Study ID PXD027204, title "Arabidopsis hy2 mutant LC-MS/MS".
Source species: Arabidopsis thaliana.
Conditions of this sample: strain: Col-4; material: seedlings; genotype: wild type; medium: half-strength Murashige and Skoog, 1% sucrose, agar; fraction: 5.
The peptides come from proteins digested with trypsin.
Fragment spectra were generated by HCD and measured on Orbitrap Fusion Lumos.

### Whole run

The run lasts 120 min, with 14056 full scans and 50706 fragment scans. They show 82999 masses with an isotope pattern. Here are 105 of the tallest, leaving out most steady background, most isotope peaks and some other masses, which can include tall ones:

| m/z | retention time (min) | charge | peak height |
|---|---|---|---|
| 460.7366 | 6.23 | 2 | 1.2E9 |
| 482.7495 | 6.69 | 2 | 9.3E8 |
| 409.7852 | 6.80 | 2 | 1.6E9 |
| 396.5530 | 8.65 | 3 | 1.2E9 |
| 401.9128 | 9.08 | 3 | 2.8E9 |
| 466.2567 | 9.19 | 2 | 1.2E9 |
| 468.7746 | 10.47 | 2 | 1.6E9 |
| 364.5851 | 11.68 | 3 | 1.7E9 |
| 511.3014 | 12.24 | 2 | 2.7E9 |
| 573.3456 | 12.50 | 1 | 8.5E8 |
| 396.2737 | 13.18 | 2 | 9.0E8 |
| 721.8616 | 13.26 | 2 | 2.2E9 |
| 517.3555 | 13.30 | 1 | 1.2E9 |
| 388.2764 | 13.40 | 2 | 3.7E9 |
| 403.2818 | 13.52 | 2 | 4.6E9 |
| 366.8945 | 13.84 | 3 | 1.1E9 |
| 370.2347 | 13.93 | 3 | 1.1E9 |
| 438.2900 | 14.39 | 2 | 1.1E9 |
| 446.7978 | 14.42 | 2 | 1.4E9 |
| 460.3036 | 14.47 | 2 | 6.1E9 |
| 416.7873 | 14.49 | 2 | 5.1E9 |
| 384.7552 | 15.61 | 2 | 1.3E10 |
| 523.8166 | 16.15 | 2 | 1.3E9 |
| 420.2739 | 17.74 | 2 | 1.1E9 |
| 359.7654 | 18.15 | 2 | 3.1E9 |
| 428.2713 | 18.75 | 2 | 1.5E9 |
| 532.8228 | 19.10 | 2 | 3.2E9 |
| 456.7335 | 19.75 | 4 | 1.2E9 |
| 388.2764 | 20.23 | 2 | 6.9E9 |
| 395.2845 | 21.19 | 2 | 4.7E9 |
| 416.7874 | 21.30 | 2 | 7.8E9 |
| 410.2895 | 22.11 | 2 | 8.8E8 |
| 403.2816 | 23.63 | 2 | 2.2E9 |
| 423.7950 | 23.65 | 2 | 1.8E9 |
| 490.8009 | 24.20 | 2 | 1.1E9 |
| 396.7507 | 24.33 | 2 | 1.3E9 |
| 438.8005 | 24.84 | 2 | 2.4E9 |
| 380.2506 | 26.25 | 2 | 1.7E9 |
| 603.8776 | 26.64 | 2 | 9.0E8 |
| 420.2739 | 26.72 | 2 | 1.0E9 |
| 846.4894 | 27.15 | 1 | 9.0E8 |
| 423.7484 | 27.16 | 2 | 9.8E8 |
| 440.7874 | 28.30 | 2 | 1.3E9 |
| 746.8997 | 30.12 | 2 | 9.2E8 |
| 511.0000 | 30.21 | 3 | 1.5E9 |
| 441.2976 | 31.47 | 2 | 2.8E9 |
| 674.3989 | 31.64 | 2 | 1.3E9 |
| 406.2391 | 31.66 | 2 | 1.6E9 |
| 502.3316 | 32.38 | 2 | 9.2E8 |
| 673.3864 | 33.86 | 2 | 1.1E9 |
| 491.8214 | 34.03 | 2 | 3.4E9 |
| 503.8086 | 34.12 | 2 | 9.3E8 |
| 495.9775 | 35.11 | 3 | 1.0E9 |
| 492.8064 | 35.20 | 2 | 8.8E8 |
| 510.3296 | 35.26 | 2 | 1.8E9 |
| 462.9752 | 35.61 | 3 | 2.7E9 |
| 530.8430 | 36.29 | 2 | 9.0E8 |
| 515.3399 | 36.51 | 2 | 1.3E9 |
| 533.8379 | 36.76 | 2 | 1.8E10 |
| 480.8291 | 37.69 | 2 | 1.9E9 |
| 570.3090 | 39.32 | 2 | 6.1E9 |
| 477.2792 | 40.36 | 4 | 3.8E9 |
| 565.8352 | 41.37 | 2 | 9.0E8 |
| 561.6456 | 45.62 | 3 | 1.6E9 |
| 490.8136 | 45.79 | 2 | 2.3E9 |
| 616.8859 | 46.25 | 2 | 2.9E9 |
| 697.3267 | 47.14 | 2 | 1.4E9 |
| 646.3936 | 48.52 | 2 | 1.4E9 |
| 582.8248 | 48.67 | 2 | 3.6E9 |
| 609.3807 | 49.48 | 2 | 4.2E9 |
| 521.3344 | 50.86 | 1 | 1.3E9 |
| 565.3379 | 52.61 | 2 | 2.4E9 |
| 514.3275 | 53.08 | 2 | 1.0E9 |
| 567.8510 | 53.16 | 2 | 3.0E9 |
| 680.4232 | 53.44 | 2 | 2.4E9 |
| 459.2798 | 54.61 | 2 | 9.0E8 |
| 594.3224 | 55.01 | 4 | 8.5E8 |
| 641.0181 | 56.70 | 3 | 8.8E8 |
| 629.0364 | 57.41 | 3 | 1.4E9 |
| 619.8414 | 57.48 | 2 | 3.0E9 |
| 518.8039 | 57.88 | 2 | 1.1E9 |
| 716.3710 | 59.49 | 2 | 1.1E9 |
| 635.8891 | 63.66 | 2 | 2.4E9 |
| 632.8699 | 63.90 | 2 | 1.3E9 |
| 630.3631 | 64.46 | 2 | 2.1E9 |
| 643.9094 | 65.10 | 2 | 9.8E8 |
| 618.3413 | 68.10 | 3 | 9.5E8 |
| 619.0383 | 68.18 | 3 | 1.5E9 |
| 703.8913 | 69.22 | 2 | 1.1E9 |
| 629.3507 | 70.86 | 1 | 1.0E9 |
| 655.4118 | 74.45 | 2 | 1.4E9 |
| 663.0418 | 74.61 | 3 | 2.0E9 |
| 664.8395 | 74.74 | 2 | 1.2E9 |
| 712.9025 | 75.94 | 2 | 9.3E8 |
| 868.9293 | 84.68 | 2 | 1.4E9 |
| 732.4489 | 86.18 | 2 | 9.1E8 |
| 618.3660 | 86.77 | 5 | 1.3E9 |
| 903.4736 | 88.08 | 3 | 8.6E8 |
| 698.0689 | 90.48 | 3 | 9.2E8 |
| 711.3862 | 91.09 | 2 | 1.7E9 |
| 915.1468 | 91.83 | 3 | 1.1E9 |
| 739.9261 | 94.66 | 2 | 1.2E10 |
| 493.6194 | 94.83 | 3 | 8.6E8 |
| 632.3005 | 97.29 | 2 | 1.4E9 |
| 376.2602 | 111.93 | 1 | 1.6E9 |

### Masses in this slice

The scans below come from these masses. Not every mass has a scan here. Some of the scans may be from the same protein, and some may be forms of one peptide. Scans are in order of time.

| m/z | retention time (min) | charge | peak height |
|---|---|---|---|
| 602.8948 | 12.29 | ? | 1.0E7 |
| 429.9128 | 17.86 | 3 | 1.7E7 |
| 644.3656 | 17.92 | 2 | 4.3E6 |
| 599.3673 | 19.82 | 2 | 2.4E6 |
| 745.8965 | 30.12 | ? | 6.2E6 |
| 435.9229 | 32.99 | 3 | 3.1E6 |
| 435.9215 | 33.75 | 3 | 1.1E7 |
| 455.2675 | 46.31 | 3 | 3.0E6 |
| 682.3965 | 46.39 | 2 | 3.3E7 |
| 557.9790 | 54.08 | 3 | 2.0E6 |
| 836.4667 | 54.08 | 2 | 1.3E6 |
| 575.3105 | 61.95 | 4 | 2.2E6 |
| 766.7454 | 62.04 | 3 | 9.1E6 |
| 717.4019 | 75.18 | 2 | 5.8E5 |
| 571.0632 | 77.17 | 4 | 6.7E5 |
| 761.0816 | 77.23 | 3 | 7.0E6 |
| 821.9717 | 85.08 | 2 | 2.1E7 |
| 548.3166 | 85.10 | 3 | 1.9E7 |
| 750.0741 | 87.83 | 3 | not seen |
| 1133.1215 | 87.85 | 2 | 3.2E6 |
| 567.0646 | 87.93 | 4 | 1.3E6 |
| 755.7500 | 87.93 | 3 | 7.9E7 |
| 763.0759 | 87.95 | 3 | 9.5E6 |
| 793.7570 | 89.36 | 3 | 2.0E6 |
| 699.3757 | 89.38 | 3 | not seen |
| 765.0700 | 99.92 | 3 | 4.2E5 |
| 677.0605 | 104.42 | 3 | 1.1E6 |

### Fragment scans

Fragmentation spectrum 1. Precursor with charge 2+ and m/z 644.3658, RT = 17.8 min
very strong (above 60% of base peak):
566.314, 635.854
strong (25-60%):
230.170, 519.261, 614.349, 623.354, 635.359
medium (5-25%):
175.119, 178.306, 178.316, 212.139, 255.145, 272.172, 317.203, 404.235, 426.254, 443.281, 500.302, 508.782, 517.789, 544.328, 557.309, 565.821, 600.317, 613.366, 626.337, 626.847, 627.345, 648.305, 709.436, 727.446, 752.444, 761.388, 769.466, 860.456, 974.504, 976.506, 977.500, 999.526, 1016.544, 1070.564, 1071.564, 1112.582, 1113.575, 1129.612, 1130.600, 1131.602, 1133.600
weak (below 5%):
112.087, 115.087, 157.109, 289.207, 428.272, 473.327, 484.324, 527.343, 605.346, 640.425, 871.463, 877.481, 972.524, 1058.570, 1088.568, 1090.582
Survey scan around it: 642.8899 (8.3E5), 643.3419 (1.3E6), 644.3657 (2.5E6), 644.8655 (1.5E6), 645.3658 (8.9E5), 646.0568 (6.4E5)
Sequence: [+229.1629]-SSDEIVRPR
Certainty: 99%
Source protein: Ubiquitin carboxyl-terminal hydrolase 14 (UBP14, Q8L6Y1)
Peak annotations: 112.09 -> imm(R-17), 157.11 -> y1-18, 175.12 -> y1, 230.17 -> whole tag, 255.15 -> y2-17, 272.17 -> y2, 289.21 -> a1, 317.20 -> b1, 404.24 -> b2, 428.27 -> y3, 508.78 -> b7(2+), 519.26 -> b3, 527.34 -> y4, 557.31 -> b8(2+), 635.36 -> p-18(2+), 635.85 -> p-17(2+), 640.43 -> y5, 648.31 -> b4, 752.44 -> y6-17, 761.39 -> b5, 769.47 -> y6, 860.46 -> b6, 999.53 -> b7-17

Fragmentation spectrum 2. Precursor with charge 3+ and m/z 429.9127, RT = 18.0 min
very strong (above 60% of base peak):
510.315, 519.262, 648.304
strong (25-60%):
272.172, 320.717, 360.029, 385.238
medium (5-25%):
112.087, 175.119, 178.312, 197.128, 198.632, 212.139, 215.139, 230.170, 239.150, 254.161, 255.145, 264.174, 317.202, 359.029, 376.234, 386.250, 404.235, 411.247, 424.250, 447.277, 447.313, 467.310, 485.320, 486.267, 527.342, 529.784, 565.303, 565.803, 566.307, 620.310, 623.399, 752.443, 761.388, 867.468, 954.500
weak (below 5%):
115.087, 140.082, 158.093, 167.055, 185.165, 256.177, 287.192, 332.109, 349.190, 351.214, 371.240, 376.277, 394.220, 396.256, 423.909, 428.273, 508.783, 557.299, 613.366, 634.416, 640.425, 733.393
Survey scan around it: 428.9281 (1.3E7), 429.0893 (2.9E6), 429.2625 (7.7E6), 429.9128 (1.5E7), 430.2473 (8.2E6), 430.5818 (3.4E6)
Same neutral mass as scan 1, at another charge and at about the same time. Recurring here: scan 1's b4, b5, b7(2+), y1, y2, y3, y4 and y5.
Sequence: [+229.1629]-SSDEIVRPR
Certainty: 99%
Source protein: Ubiquitin carboxyl-terminal hydrolase 14 (UBP14, Q8L6Y1)
Peak annotations: 112.09 -> imm(R-17), 158.09 -> y1-17, 175.12 -> y1, 230.17 -> whole tag, 254.16 -> y2-18, 255.15 -> y2-17, 256.18 -> int VR, 264.17 -> y4(2+), 272.17 -> y2, 317.20 -> b1, 320.72 -> y5(2+), 332.11 -> int SDE, 385.24 -> y6(2+), 404.24 -> b2, 411.25 -> y3-17, 423.91 -> p-18(3+), 428.27 -> y3, 486.27 -> y8(2+), 508.78 -> b7(2+), 510.32 -> y4-17, 519.26 -> b3, 527.34 -> y4, 620.31 -> a4, 623.40 -> y5-17, 640.43 -> y5, 648.30 -> b4, 733.39 -> a5, 752.44 -> y6-17, 761.39 -> b5, 867.47 -> y7-17, 954.50 -> y8-17

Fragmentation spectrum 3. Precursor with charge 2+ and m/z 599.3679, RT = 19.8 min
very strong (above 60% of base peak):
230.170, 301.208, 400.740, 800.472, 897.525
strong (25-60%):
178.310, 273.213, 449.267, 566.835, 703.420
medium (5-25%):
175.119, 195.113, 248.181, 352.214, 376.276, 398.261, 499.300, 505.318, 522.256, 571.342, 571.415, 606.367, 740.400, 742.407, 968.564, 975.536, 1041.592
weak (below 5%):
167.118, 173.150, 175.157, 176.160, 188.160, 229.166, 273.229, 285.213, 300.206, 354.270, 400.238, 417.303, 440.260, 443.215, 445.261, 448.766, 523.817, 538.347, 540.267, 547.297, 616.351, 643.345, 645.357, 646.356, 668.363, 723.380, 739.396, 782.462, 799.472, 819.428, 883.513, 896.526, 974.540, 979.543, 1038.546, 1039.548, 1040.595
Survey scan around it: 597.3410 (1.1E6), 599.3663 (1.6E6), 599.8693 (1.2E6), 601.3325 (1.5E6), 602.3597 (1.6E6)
Sequence: [+229.1629]-APPPTEK[+229.1629]
Certainty: 90%
Source protein: hypothetical protein (AT9943_LOCUS10360, A0A7G2EKP2)
Peak annotations: 167.12 -> int PP-28, 195.11 -> int PP, 230.17 -> whole tag, 273.21 -> a1, 301.21 -> b1, 352.21 -> y4(2+), 376.28 -> y1, 398.26 -> b2, 400.74 -> y5(2+), 440.26 -> y6-18(2+), 449.27 -> y6(2+), 505.32 -> y2, 522.26 -> int PPPTE, 606.37 -> y3, 703.42 -> y4, 782.46 -> y5-18, 800.47 -> y5, 897.53 -> y6

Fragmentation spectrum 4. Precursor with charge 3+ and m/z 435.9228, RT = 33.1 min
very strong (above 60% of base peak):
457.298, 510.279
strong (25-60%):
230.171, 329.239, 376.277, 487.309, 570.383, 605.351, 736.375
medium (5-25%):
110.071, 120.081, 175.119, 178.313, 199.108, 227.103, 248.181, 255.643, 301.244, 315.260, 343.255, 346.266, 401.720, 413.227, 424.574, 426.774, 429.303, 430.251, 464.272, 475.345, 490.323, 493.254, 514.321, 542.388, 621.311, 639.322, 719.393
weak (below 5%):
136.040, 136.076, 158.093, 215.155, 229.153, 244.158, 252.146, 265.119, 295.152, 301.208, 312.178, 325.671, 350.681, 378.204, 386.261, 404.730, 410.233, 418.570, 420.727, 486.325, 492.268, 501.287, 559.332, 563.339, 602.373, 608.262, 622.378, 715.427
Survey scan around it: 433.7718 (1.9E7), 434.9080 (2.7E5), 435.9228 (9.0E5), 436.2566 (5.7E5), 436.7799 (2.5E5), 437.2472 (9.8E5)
Sequence: [+229.1629]-VQIPEPTHR
Certainty: 99%
Source protein: Ubiquitin carboxyl-terminal hydrolase 14 (UBP14, Q8L6Y1)
Peak annotations: 110.07 -> imm(H), 158.09 -> y1-17, 175.12 -> y1, 199.11 -> int PT, 227.10 -> int PE, 230.17 -> whole tag, 255.64 -> y4(2+), 295.15 -> y2-17, 301.24 -> a1, 312.18 -> y2, 329.24 -> b1, 413.23 -> y3, 429.30 -> a2, 457.30 -> b2, 492.27 -> y4-18, 493.25 -> y4-17, 510.28 -> y4, 542.39 -> a3, 570.38 -> b3, 621.31 -> y5-18, 639.32 -> y5, 736.38 -> y6

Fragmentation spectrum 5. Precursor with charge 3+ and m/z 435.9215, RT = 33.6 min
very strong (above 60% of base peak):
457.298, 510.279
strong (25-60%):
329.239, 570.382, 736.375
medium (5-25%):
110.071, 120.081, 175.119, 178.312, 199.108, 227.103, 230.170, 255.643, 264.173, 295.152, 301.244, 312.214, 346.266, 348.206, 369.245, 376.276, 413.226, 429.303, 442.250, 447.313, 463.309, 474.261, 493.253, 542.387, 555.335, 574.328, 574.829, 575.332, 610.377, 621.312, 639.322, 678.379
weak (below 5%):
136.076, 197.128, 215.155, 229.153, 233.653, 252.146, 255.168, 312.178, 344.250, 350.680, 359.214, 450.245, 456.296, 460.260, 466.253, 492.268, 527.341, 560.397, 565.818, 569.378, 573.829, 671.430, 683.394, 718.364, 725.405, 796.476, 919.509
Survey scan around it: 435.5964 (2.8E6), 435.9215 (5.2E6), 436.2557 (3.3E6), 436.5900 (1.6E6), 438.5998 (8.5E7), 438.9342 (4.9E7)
Same precursor as scan 4. Shared peaks include that scan's b3, y1, y2, y3, y4, y4(2+), y5 and y6.
Sequence: [+229.1629]-VQIPEPTHR
Certainty: 99%
Source protein: Ubiquitin carboxyl-terminal hydrolase 14 (UBP14, Q8L6Y1)
Peak annotations: 110.07 -> imm(H), 175.12 -> y1, 199.11 -> int PT, 227.10 -> int PE, 230.17 -> whole tag, 255.64 -> y4(2+), 295.15 -> y2-17, 301.24 -> a1, 312.18 -> y2, 329.24 -> b1, 413.23 -> y3, 429.30 -> a2, 457.30 -> b2, 492.27 -> y4-18, 493.25 -> y4-17, 510.28 -> y4, 542.39 -> a3, 570.38 -> b3, 621.31 -> y5-18, 639.32 -> y5, 718.36 -> y6-18, 736.38 -> y6, 796.48 -> b5

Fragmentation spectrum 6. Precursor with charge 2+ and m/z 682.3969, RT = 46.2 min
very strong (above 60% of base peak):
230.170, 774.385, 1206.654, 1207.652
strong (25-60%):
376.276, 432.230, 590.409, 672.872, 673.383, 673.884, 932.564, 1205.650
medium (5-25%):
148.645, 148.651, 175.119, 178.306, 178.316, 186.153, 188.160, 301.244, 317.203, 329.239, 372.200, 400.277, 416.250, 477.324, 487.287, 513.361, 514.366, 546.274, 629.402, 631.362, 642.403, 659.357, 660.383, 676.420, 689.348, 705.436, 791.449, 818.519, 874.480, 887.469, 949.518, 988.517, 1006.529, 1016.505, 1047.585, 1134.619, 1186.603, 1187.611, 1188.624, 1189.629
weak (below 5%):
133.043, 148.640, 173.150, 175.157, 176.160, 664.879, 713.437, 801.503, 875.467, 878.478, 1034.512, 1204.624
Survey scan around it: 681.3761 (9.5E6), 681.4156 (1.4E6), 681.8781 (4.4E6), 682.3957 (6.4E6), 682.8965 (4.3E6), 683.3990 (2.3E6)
Sequence: [+229.1629]-SDNIDLTK[+229.1629]
Certainty: 99%
Source protein: Heat shock 70 kDa protein 9, mitochondrial (HSP70-9, Q8GUM2)
Peak annotations: 230.17 -> whole tag, 317.20 -> b1, 376.28 -> y1, 432.23 -> b2, 477.32 -> y2, 546.27 -> b3, 590.41 -> y3, 631.36 -> a4, 659.36 -> b4, 673.88 -> p-17(2+), 705.44 -> y4, 774.39 -> b5, 818.52 -> y5, 887.47 -> b6, 932.56 -> y6, 988.52 -> b7, 1047.59 -> y7

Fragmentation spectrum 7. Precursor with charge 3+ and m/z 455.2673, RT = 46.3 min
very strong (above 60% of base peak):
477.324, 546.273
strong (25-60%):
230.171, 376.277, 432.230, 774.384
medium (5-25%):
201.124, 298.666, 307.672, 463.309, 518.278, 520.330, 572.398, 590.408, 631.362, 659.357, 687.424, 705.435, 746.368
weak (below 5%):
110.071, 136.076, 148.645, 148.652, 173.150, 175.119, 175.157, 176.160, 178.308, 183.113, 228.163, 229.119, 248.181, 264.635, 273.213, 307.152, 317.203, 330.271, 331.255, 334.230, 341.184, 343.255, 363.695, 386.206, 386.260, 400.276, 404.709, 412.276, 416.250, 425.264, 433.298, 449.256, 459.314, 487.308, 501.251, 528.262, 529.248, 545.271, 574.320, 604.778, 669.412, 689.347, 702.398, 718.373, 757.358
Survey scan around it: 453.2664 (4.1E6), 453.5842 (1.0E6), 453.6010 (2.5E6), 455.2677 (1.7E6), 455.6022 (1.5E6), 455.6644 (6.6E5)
Same neutral mass as scan 6, in a different charge state and at about the same time. Recurring here: scan 6's b2, b3, b4, b5, y1, y2, y3 and y4.
Sequence: [+229.1629]-SDNIDLTK[+229.1629]
Certainty: 99%
Source protein: Heat shock 70 kDa protein 9, mitochondrial (HSP70-9, Q8GUM2)
Peak annotations: 201.12 -> int ID-28, 229.12 -> int ID, 230.17 -> whole tag, 317.20 -> b1, 376.28 -> y1, 432.23 -> b2, 459.31 -> y2-18, 477.32 -> y2, 518.28 -> a3, 528.26 -> b3-18, 529.25 -> b3-17, 546.27 -> b3, 572.40 -> y3-18, 590.41 -> y3, 631.36 -> a4, 659.36 -> b4, 687.42 -> y4-18, 705.44 -> y4, 757.36 -> b5-17, 774.38 -> b5

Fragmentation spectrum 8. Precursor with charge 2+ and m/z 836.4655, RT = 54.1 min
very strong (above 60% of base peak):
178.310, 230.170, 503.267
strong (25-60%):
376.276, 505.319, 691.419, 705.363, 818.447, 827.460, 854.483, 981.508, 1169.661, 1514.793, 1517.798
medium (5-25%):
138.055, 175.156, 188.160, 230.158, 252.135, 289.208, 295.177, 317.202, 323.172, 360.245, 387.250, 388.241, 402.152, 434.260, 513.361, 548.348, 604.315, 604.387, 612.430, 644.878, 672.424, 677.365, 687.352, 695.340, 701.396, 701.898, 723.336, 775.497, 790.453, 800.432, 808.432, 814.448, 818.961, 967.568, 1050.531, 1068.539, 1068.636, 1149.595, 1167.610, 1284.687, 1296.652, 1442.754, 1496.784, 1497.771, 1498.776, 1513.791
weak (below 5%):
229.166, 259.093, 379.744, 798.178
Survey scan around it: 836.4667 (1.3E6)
Sequence: [+229.1629]-SADTTIYSVEK[+229.1629]
Certainty: 99%
Source protein: Heat shock 70 kDa protein 9, mitochondrial (HSP70-9, Q8GUM2)
Peak annotations: 230.17 -> whole tag, 289.21 -> a1, 317.20 -> b1, 360.25 -> a2, 376.28 -> y1, 388.24 -> b2, 503.27 -> b3, 505.32 -> y2, 604.32 -> b4, 604.39 -> y3, 677.37 -> a5, 687.35 -> b5-18, 691.42 -> y4, 705.36 -> b5, 790.45 -> a6, 800.43 -> b6-18, 818.45 -> b6, 827.46 -> p-18(2+), 854.48 -> y5, 967.57 -> y6, 981.51 -> b7, 1050.53 -> b8-18, 1068.54 -> b8, 1149.60 -> b9-18, 1167.61 -> b9, 1169.66 -> y8, 1284.69 -> y9, 1296.65 -> b10

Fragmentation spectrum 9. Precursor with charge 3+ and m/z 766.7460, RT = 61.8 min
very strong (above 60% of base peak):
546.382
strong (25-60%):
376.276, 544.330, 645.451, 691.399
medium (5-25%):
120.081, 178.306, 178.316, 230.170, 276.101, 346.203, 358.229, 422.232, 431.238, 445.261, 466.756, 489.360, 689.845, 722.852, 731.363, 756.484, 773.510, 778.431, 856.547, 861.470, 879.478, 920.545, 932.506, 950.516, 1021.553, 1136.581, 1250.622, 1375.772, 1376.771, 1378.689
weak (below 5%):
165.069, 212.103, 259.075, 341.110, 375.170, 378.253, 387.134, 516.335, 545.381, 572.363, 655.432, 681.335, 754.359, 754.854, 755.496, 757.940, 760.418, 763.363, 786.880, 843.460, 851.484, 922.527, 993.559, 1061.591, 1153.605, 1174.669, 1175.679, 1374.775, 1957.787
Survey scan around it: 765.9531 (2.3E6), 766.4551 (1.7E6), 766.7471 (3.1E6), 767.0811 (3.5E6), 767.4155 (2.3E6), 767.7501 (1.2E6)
Sequence: [+229.1629]-SQVFSTAADNQM[+15.9949]QVGIK[+229.1629]
Certainty: 99%
Source protein: Heat shock 70 kDa protein 9, mitochondrial (HSP70-9, Q8GUM2)
Peak annotations: 120.08 -> imm(F), 230.17 -> whole tag, 276.10 -> int QM[+15.9949], 375.17 -> int M[+15.9949]QV, 376.28 -> y1, 445.26 -> b2, 489.36 -> y2, 516.34 -> a3, 544.33 -> b3, 546.38 -> y3, 645.45 -> y4, 691.40 -> b4, 756.48 -> y5-17, 760.42 -> b5-18, 773.51 -> y5, 778.43 -> b5, 851.48 -> a6, 856.55 -> y6-64, 861.47 -> b6-18, 879.48 -> b6, 920.55 -> y6, 922.53 -> a7, 932.51 -> b7-18, 950.52 -> b7, 993.56 -> a8, 1021.55 -> b8, 1136.58 -> b9, 1250.62 -> b10, 1378.69 -> b11

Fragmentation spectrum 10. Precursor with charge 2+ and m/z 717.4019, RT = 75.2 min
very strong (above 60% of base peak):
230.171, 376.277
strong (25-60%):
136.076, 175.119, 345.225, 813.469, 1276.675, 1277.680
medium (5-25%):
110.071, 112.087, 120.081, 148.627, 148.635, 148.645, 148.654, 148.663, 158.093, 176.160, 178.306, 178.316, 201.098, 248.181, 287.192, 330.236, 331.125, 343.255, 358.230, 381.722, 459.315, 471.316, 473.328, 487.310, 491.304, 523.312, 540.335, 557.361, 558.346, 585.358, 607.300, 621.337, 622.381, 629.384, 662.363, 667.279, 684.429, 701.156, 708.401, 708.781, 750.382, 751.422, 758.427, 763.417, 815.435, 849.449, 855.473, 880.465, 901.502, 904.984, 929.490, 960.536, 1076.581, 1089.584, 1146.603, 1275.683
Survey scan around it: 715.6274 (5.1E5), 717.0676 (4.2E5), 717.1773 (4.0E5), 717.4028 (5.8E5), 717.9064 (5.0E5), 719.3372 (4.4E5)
Sequence: [+229.1629]-GAGGLVEFEGIR
Certainty: 99%
Source protein: Receptor-like protein kinase BRI1-like 3 (BRL3, Q9LJF3) (or a close relative)
Peak annotations: 112.09 -> imm(R-17), 120.08 -> imm(F), 158.09 -> y1-17, 175.12 -> y1, 230.17 -> whole tag, 287.19 -> b1, 330.24 -> a2, 345.23 -> y3, 358.23 -> b2, 557.36 -> a5, 585.36 -> b5, 621.34 -> y5, 684.43 -> b6, 708.40 -> p-18(2+), 750.38 -> y6, 813.47 -> b7, 849.45 -> y7, 960.54 -> b8, 1076.58 -> y10, 1089.58 -> b9, 1146.60 -> b10

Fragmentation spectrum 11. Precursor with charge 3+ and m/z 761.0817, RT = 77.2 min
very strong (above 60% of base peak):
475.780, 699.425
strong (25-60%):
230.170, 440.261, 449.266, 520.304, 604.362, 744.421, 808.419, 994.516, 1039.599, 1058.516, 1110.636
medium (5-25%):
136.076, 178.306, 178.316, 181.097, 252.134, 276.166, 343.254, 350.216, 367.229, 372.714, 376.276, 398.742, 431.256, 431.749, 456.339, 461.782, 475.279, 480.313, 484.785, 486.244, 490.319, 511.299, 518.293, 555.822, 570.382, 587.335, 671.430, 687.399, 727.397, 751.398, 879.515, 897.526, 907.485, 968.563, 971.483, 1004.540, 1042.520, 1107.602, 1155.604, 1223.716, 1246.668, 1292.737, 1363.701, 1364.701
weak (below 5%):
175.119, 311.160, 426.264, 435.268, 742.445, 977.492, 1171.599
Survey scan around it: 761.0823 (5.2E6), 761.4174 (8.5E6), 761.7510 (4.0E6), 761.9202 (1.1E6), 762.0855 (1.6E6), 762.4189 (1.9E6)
Sequence: [+229.1629]-IINEPTAAALSYGM[+15.9949]NNK[+229.1629]
Certainty: 99%
Source protein: Heat shock 70 kDa protein 9, mitochondrial (HSP70-9, Q8GUM2)
Peak annotations: 136.08 -> imm(Y), 230.17 -> whole tag, 343.25 -> b1, 376.28 -> y1, 456.34 -> b2, 486.24 -> y6(2+), 490.32 -> y2, 570.38 -> b3, 587.34 -> y3-17, 604.36 -> y3, 671.43 -> a4, 687.40 -> y4-64, 699.43 -> b4, 744.42 -> y5-64, 751.40 -> y4, 808.42 -> y5, 879.52 -> b6-18, 897.53 -> b6, 907.49 -> y6-64, 968.56 -> b7, 971.48 -> y6, 994.52 -> y7-64, 1039.60 -> b8, 1058.52 -> y7, 1107.60 -> y8-64, 1110.64 -> b9, 1171.60 -> y8, 1223.72 -> b10, 1292.74 -> b11-18
Likely interfering peptide: [+229.1629]-HLYVFDLETR, charge 2, m/z 761.42; its peaks: 175.12 -> y1, 276.17 -> y2, 480.31 -> b2, 518.29 -> y4, 742.45 -> b4, 1004.54 -> b6, 1042.52 -> y8, 1155.60 -> y9, 1246.67 -> b8

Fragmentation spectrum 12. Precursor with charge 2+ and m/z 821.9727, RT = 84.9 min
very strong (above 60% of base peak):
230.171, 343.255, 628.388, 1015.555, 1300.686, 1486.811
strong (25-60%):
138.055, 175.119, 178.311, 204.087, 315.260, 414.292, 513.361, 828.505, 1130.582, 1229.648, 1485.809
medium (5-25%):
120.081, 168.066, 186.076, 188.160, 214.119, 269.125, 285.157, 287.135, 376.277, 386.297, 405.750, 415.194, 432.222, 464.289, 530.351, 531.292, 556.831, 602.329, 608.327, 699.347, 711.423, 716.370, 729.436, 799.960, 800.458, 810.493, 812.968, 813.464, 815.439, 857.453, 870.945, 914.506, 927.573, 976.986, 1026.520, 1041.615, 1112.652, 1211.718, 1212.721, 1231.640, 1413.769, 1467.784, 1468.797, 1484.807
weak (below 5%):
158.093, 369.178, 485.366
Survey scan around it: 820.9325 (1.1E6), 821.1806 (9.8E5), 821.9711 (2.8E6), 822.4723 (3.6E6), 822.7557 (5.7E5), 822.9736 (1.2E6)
Sequence: [+229.1629]-IAVDTVVNAVGAER
Certainty: 99%
Source protein: Ubiquitin carboxyl-terminal hydrolase 14 (UBP14, Q8L6Y1)
Peak annotations: 158.09 -> y1-17, 175.12 -> y1, 214.12 -> int VN, 230.17 -> whole tag, 285.16 -> int VNA, 287.14 -> y2-17, 315.26 -> a1, 343.26 -> b1, 386.30 -> a2, 414.29 -> b2, 415.19 -> y4-17, 432.22 -> y4, 485.37 -> a3, 513.36 -> b3, 531.29 -> y5, 602.33 -> y6, 628.39 -> b4, 699.35 -> y7-17, 711.42 -> b5-18, 716.37 -> y7, 729.44 -> b5, 810.49 -> b6-18, 812.97 -> p-18(2+), 813.46 -> p-17(2+), 815.44 -> y8, 828.51 -> b6, 914.51 -> y9, 927.57 -> b7, 1015.56 -> y10, 1041.62 -> b8, 1112.65 -> b9, 1130.58 -> y11, 1211.72 -> b10, 1212.72 -> b10 isotope, 1229.65 -> y12, 1300.69 -> y13

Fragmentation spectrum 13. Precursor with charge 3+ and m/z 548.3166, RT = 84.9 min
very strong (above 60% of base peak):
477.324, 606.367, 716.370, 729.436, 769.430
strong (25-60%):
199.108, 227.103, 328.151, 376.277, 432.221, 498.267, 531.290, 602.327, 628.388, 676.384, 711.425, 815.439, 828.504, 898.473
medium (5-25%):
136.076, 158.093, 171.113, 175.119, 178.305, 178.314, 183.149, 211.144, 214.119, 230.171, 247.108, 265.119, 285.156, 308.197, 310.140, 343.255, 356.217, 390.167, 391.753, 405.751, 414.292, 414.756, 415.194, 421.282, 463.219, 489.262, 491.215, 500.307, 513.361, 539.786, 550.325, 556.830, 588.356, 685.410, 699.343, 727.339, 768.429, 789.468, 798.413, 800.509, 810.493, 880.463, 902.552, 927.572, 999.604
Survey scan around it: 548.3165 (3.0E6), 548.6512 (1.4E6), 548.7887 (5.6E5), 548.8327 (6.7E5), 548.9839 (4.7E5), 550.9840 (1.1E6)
The same neutral mass as scan 12, in a different charge state and at about the same time. Shared peaks include that scan's b6, b7, y1, y4, y5, y6, y7 and y8.
Sequence: [+229.1629]-IAVDTVVNAVGAER
Certainty: 99%
Source protein: Ubiquitin carboxyl-terminal hydrolase 14 (UBP14, Q8L6Y1)
Peak annotations: 158.09 -> y1-17, 171.11 -> int AV, 175.12 -> y1, 214.12 -> int VN, 230.17 -> whole tag, 285.16 -> int VNA, 343.26 -> b1, 414.29 -> b2, 415.19 -> y4-17, 432.22 -> y4, 513.36 -> b3, 531.29 -> y5, 602.33 -> y6, 628.39 -> b4, 699.34 -> y7-17, 711.43 -> b5-18, 716.37 -> y7, 729.44 -> b5, 798.41 -> y8-17, 800.51 -> a6, 810.49 -> b6-18, 815.44 -> y8, 828.50 -> b6, 927.57 -> b7

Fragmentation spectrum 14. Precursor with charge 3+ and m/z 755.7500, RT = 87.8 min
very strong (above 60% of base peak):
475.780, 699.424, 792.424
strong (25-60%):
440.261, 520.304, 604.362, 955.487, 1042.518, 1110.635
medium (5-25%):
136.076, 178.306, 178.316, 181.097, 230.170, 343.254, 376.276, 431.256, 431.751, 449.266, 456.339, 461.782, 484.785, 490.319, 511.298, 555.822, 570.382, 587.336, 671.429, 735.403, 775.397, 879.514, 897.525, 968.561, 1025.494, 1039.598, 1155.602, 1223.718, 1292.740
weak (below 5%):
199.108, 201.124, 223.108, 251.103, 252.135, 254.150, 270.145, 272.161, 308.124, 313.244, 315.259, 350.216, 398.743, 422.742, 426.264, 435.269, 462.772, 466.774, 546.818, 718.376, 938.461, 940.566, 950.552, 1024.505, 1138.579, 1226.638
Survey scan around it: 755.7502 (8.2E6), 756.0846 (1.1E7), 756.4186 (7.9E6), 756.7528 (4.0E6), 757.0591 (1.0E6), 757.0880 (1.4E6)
Compared with scan 11, the neutral mass is about 16.00 Da lighter. Shared peaks include scan 11's b6, b7, b8, b9, b10, y1, y2 and y3. Moved by the same mass: that scan's y4 to 735.40, y5 to 792.42, y6 to 955.49, y7 to 1042.52, y8 to 1155.60.
Sequence: [+229.1629]-IINEPTAAALSYGMNNK[+229.1629]
Certainty: 99%
Source protein: Heat shock 70 kDa protein 9, mitochondrial (HSP70-9, Q8GUM2)
Peak annotations: 136.08 -> imm(Y), 181.10 -> int PT-18, 199.11 -> int PT, 201.12 -> int LS, 223.11 -> int SY-28, 230.17 -> whole tag, 251.10 -> int SY, 252.14 -> int PTA-18, 254.15 -> int ALS-18, 270.15 -> int PTA, 272.16 -> int ALS, 308.12 -> int SYG, 315.26 -> a1, 343.25 -> b1, 376.28 -> y1, 456.34 -> b2, 490.32 -> y2, 570.38 -> b3, 587.34 -> y3-17, 604.36 -> y3, 671.43 -> a4, 699.42 -> b4, 718.38 -> y4-17, 735.40 -> y4, 775.40 -> y5-17, 792.42 -> y5, 879.51 -> b6-18, 897.53 -> b6, 938.46 -> y6-17, 940.57 -> a7, 950.55 -> b7-18, 955.49 -> y6, 968.56 -> b7, 1024.51 -> y7-18, 1025.49 -> y7-17, 1039.60 -> b8, 1042.52 -> y7, 1110.64 -> b9, 1138.58 -> y8-17, 1155.60 -> y8, 1223.72 -> b10, 1226.64 -> y9, 1292.74 -> b11-18

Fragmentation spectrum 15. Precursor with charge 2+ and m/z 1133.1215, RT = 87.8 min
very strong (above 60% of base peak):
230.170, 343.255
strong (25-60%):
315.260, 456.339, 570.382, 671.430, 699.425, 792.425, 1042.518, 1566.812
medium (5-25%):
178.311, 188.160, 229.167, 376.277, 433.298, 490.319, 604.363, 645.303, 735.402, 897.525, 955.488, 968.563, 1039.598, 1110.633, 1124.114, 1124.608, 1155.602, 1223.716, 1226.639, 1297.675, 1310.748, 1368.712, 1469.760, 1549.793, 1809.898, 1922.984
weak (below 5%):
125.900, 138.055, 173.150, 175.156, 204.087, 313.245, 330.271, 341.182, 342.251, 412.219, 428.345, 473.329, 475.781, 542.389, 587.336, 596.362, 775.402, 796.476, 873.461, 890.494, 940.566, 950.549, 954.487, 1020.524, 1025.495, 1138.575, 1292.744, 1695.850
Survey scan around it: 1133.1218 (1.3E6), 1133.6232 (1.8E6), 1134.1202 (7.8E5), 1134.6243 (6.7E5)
The same neutral mass as scan 14, in a different charge state and at about the same time. The peaks in common include that scan's y2, y3, y4, y5, y6, y7, y8 and y9.
Sequence: [+229.1629]-IINEPTAAALSYGMNNK[+229.1629]
Certainty: 99%
Source protein: Heat shock 70 kDa protein 9, mitochondrial (HSP70-9, Q8GUM2)
Peak annotations: 230.17 -> whole tag, 315.26 -> a1, 341.18 -> int PTAA, 343.26 -> b1, 376.28 -> y1, 412.22 -> int PTAAA, 428.35 -> a2, 456.34 -> b2, 490.32 -> y2, 542.39 -> a3, 570.38 -> b3, 587.34 -> y3-17, 604.36 -> y3, 671.43 -> a4, 699.43 -> b4, 735.40 -> y4, 775.40 -> y5-17, 792.43 -> y5, 796.48 -> b5, 897.53 -> b6, 940.57 -> a7, 950.55 -> b7-18, 955.49 -> y6, 968.56 -> b7, 1025.50 -> y7-17, 1039.60 -> b8, 1042.52 -> y7, 1110.63 -> b9, 1124.11 -> p-18(2+), 1124.61 -> p-17(2+), 1138.58 -> y8-17, 1155.60 -> y8, 1223.72 -> b10, 1226.64 -> y9, 1292.74 -> b11-18, 1297.68 -> y10, 1310.75 -> b11, 1368.71 -> y11, 1469.76 -> y12, 1549.79 -> y13-17, 1566.81 -> y13, 1695.85 -> y14, 1809.90 -> y15, 1922.98 -> y16

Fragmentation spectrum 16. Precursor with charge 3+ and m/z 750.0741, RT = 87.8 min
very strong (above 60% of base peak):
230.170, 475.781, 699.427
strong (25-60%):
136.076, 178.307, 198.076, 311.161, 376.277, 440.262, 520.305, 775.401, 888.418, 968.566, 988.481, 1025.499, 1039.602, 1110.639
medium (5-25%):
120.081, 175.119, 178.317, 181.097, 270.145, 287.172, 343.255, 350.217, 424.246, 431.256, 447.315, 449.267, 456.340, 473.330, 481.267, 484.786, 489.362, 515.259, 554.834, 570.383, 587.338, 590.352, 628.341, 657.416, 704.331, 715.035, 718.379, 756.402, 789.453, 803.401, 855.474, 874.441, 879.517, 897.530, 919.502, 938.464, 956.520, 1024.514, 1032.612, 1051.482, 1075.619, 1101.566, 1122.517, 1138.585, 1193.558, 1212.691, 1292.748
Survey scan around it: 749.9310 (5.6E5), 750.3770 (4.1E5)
Sequence: [+229.1629]-IINEPTAAALSYGMNN[-17.0265]K[+229.1629]
Certainty: 35%
Competing matches: [+229.1629]-IINEPTAAALSYGMN[-17.0265]NK[+229.1629] 35%
These differ only in where the modification sits.
Source protein: Heat shock 70 kDa protein 9, mitochondrial (HSP70-9, Q8GUM2), if the peptide is right
Peak annotations, taking the likeliest candidate: 136.08 -> imm(Y), 230.17 -> whole tag, 270.15 -> int PTA, 343.26 -> b1, 376.28 -> y1, 456.34 -> b2, 570.38 -> b3, 587.34 -> y3, 699.43 -> b4, 718.38 -> y4, 775.40 -> y5, 879.52 -> b6-18, 897.53 -> b6, 938.46 -> y6, 968.57 -> b7, 1025.50 -> y7, 1039.60 -> b8, 1110.64 -> b9, 1138.59 -> y8, 1292.75 -> b11-18

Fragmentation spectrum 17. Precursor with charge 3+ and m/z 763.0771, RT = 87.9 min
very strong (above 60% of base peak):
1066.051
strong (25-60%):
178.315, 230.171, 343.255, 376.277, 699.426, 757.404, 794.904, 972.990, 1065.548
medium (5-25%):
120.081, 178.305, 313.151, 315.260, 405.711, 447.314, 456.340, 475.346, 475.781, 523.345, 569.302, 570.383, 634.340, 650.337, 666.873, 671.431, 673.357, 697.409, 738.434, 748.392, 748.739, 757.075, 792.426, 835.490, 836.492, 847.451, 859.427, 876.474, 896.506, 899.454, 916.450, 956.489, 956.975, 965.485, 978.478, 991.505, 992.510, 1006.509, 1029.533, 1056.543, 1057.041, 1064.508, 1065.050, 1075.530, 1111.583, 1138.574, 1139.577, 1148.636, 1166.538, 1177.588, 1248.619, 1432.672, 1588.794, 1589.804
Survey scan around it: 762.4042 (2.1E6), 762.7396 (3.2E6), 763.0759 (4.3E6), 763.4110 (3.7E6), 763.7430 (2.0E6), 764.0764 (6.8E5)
Sequence: not identified

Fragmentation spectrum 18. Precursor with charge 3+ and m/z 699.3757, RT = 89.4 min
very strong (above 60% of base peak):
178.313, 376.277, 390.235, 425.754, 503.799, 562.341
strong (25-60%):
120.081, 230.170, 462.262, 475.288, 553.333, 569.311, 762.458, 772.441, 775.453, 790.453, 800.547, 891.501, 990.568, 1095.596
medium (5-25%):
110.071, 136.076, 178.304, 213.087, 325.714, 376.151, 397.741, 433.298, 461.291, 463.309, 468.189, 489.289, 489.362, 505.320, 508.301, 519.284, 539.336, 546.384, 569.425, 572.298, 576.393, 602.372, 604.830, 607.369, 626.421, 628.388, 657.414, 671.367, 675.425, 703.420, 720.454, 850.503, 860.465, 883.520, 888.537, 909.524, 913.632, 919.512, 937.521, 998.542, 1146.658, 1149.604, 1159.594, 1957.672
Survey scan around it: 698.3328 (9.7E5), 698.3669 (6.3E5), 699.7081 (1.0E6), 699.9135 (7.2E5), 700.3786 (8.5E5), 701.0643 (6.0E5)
Sequence: [+229.1629]-TTGLTSFPDYLVLHM[+15.9949]R
Certainty: 99%
Source protein: Ubiquitin carboxyl-terminal hydrolase 14 (UBP14, Q8L6Y1)
Peak annotations: 110.07 -> imm(H), 120.08 -> imm(F), 136.08 -> imm(Y), 230.17 -> whole tag, 461.29 -> a3, 489.29 -> b3, 508.30 -> y4-64, 572.30 -> y4, 602.37 -> b4, 607.37 -> y5-64, 671.37 -> y5, 675.43 -> a5, 703.42 -> b5, 720.45 -> y6-64, 762.46 -> a6, 772.44 -> b6-18, 790.45 -> b6, 883.52 -> y7-64, 909.52 -> a7, 919.51 -> b7-18, 937.52 -> b7, 998.54 -> y8-64, 1095.60 -> y9-64, 1149.60 -> b9, 1159.59 -> y9

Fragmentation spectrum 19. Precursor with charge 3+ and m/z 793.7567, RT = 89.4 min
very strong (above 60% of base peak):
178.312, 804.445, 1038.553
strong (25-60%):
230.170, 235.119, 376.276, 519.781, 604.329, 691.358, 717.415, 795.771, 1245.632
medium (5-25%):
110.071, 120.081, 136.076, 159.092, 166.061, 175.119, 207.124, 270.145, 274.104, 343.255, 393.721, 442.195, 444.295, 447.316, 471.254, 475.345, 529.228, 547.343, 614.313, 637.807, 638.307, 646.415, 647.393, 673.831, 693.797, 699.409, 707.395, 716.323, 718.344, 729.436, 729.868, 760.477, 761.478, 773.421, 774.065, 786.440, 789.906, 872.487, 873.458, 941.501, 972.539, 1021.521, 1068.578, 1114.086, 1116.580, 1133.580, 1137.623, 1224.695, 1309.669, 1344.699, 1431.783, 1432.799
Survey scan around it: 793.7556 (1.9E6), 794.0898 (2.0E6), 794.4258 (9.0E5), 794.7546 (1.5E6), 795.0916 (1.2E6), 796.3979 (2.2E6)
Sequence: no reliable match

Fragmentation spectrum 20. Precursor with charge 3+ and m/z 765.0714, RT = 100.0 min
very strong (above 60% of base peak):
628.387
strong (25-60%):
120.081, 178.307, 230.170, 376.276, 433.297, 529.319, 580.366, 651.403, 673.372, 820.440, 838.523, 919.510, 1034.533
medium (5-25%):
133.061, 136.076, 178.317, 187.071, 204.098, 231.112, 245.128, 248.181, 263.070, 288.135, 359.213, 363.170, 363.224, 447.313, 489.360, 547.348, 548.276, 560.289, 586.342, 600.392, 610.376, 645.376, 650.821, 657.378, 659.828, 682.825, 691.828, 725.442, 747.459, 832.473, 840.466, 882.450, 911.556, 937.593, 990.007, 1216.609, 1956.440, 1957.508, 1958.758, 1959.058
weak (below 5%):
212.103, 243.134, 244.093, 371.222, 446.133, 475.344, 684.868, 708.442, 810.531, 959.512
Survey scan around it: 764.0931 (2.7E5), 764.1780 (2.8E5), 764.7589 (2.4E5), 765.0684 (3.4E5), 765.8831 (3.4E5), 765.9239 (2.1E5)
Sequence: [+229.1629]-SEGGLFVDM[+15.9949]NSFLAFGK[+229.1629]
Certainty: 99%
Source protein: Ubiquitin carboxyl-terminal hydrolase 14 (UBP14, Q8L6Y1)
Peak annotations: 120.08 -> imm(F), 187.07 -> int EG, 230.17 -> whole tag, 244.09 -> int EGG, 263.07 -> int DM[+15.9949], 376.28 -> y1, 433.30 -> y2, 560.29 -> b4, 580.37 -> y3, 645.38 -> a5, 651.40 -> y4, 673.37 -> b5, 747.46 -> y5-17, 820.44 -> b6, 911.56 -> y6, 919.51 -> b7, 1034.53 -> b8

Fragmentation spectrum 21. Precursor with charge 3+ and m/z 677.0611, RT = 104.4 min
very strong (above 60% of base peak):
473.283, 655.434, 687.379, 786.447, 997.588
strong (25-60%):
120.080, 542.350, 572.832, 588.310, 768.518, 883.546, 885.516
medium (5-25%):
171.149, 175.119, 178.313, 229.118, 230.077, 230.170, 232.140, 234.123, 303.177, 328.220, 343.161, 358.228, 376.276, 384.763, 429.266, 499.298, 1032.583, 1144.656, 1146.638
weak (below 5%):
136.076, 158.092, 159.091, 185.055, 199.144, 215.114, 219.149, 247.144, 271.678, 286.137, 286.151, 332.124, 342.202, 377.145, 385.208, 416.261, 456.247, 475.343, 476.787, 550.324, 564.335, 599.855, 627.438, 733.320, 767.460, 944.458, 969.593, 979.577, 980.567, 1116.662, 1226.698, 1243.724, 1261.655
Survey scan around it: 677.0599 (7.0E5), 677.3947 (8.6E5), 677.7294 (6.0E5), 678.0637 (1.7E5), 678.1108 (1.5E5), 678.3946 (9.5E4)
Sequence: [+229.1629]-QALLLDNFVVVDGLAGR
Certainty: 99%
Source protein: DDT domain-containing protein DDR4 (DDR4, F4IDY7)
Peak annotations: 120.08 -> imm(F), 158.09 -> y1-17, 171.15 -> int VV-28, 175.12 -> y1, 199.14 -> int VV, 215.11 -> y2-17, 219.15 -> int FV-28, 229.12 -> int LD, 230.08 -> int DN, 230.17 -> whole tag, 232.14 -> y2, 247.14 -> int FV, 286.15 -> y3-17, 303.18 -> y3, 342.20 -> int LLD, 343.16 -> int LDN, 358.23 -> b1, 377.15 -> int DNF, 385.21 -> int VDGL, 416.26 -> y4, 429.27 -> b2, 456.25 -> int LLDN, 473.28 -> y5, 542.35 -> b3, 588.31 -> y6, 627.44 -> a4, 655.43 -> b4, 687.38 -> y7, 768.52 -> b5, 786.45 -> y8, 883.55 -> b6, 885.52 -> y9, 969.59 -> a7, 979.58 -> b7-18, 980.57 -> b7-17, 997.59 -> b7, 1032.58 -> y10, 1116.66 -> a8, 1144.66 -> b8, 1226.70 -> b9-17, 1243.72 -> b9, 1261.66 -> y12

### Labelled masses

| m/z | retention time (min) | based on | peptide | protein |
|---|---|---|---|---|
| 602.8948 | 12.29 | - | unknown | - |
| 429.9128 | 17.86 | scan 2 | [+229.1629]-SSDEIVRPR | UBP14 |
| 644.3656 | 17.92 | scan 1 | [+229.1629]-SSDEIVRPR | UBP14 |
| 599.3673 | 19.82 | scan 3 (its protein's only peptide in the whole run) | [+229.1629]-APPPTEK[+229.1629] | hypothetical protein (A0A7G2EKP2) (rests on one peptide) |
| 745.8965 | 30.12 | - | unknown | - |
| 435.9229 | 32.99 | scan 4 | [+229.1629]-VQIPEPTHR | UBP14 |
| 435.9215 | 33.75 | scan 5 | [+229.1629]-VQIPEPTHR | UBP14 |
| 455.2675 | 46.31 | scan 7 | [+229.1629]-SDNIDLTK[+229.1629] | HSP70-9 |
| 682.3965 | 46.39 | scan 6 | [+229.1629]-SDNIDLTK[+229.1629] | HSP70-9 |
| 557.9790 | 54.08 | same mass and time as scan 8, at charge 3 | [+229.1629]-SADTTIYSVEK[+229.1629] | HSP70-9 |
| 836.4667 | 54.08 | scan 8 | [+229.1629]-SADTTIYSVEK[+229.1629] | HSP70-9 |
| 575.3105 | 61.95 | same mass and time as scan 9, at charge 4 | [+229.1629]-SQVFSTAADNQM[+15.9949]QVGIK[+229.1629] | HSP70-9 |
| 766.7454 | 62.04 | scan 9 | [+229.1629]-SQVFSTAADNQM[+15.9949]QVGIK[+229.1629] | HSP70-9 |
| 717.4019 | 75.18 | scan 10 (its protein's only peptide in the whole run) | [+229.1629]-GAGGLVEFEGIR | BRL3 (or a close relative) (rests on one peptide) |
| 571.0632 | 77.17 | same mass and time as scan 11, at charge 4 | [+229.1629]-IINEPTAAALSYGM[+15.9949]NNK[+229.1629] | HSP70-9 |
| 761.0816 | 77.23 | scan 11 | [+229.1629]-IINEPTAAALSYGM[+15.9949]NNK[+229.1629] | HSP70-9 |
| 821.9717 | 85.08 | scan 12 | [+229.1629]-IAVDTVVNAVGAER | UBP14 |
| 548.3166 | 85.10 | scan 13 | [+229.1629]-IAVDTVVNAVGAER | UBP14 |
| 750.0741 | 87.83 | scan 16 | [+229.1629]-IINEPTAAALSYGMNN[-17.0265]K[+229.1629] (only a guess) | HSP70-9, if the peptide is right |
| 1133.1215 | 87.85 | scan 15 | [+229.1629]-IINEPTAAALSYGMNNK[+229.1629] | HSP70-9 |
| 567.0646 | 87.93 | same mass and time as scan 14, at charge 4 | [+229.1629]-IINEPTAAALSYGMNNK[+229.1629] | HSP70-9 |
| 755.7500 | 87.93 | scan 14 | [+229.1629]-IINEPTAAALSYGMNNK[+229.1629] | HSP70-9 |
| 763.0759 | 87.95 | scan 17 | unknown | - |
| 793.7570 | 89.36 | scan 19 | unknown | - |
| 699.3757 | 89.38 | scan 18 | [+229.1629]-TTGLTSFPDYLVLHM[+15.9949]R | UBP14 |
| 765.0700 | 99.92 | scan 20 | [+229.1629]-SEGGLFVDM[+15.9949]NSFLAFGK[+229.1629] | UBP14 |
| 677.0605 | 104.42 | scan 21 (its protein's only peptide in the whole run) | [+229.1629]-QALLLDNFVVVDGLAGR | DDR4 (rests on one peptide) |

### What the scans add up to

- Scans 1, 2, 4, 5, 12, 13, 18 and 20: 5 peptides of Ubiquitin carboxyl-terminal hydrolase 14 (UBP14, Q8L6Y1). These scans cover residues 11-19, 34-50, 130-143, 502-510 and 543-558 of its 797 residues.
- Scans 6, 7, 8, 9, 11, 14 and 15: 4 peptides of Heat shock 70 kDa protein 9, mitochondrial (HSP70-9, Q8GUM2). These scans cover residues 218-234, 291-298, 467-483 and 582-592 of its 682 residues. Scan 16 may belong here too.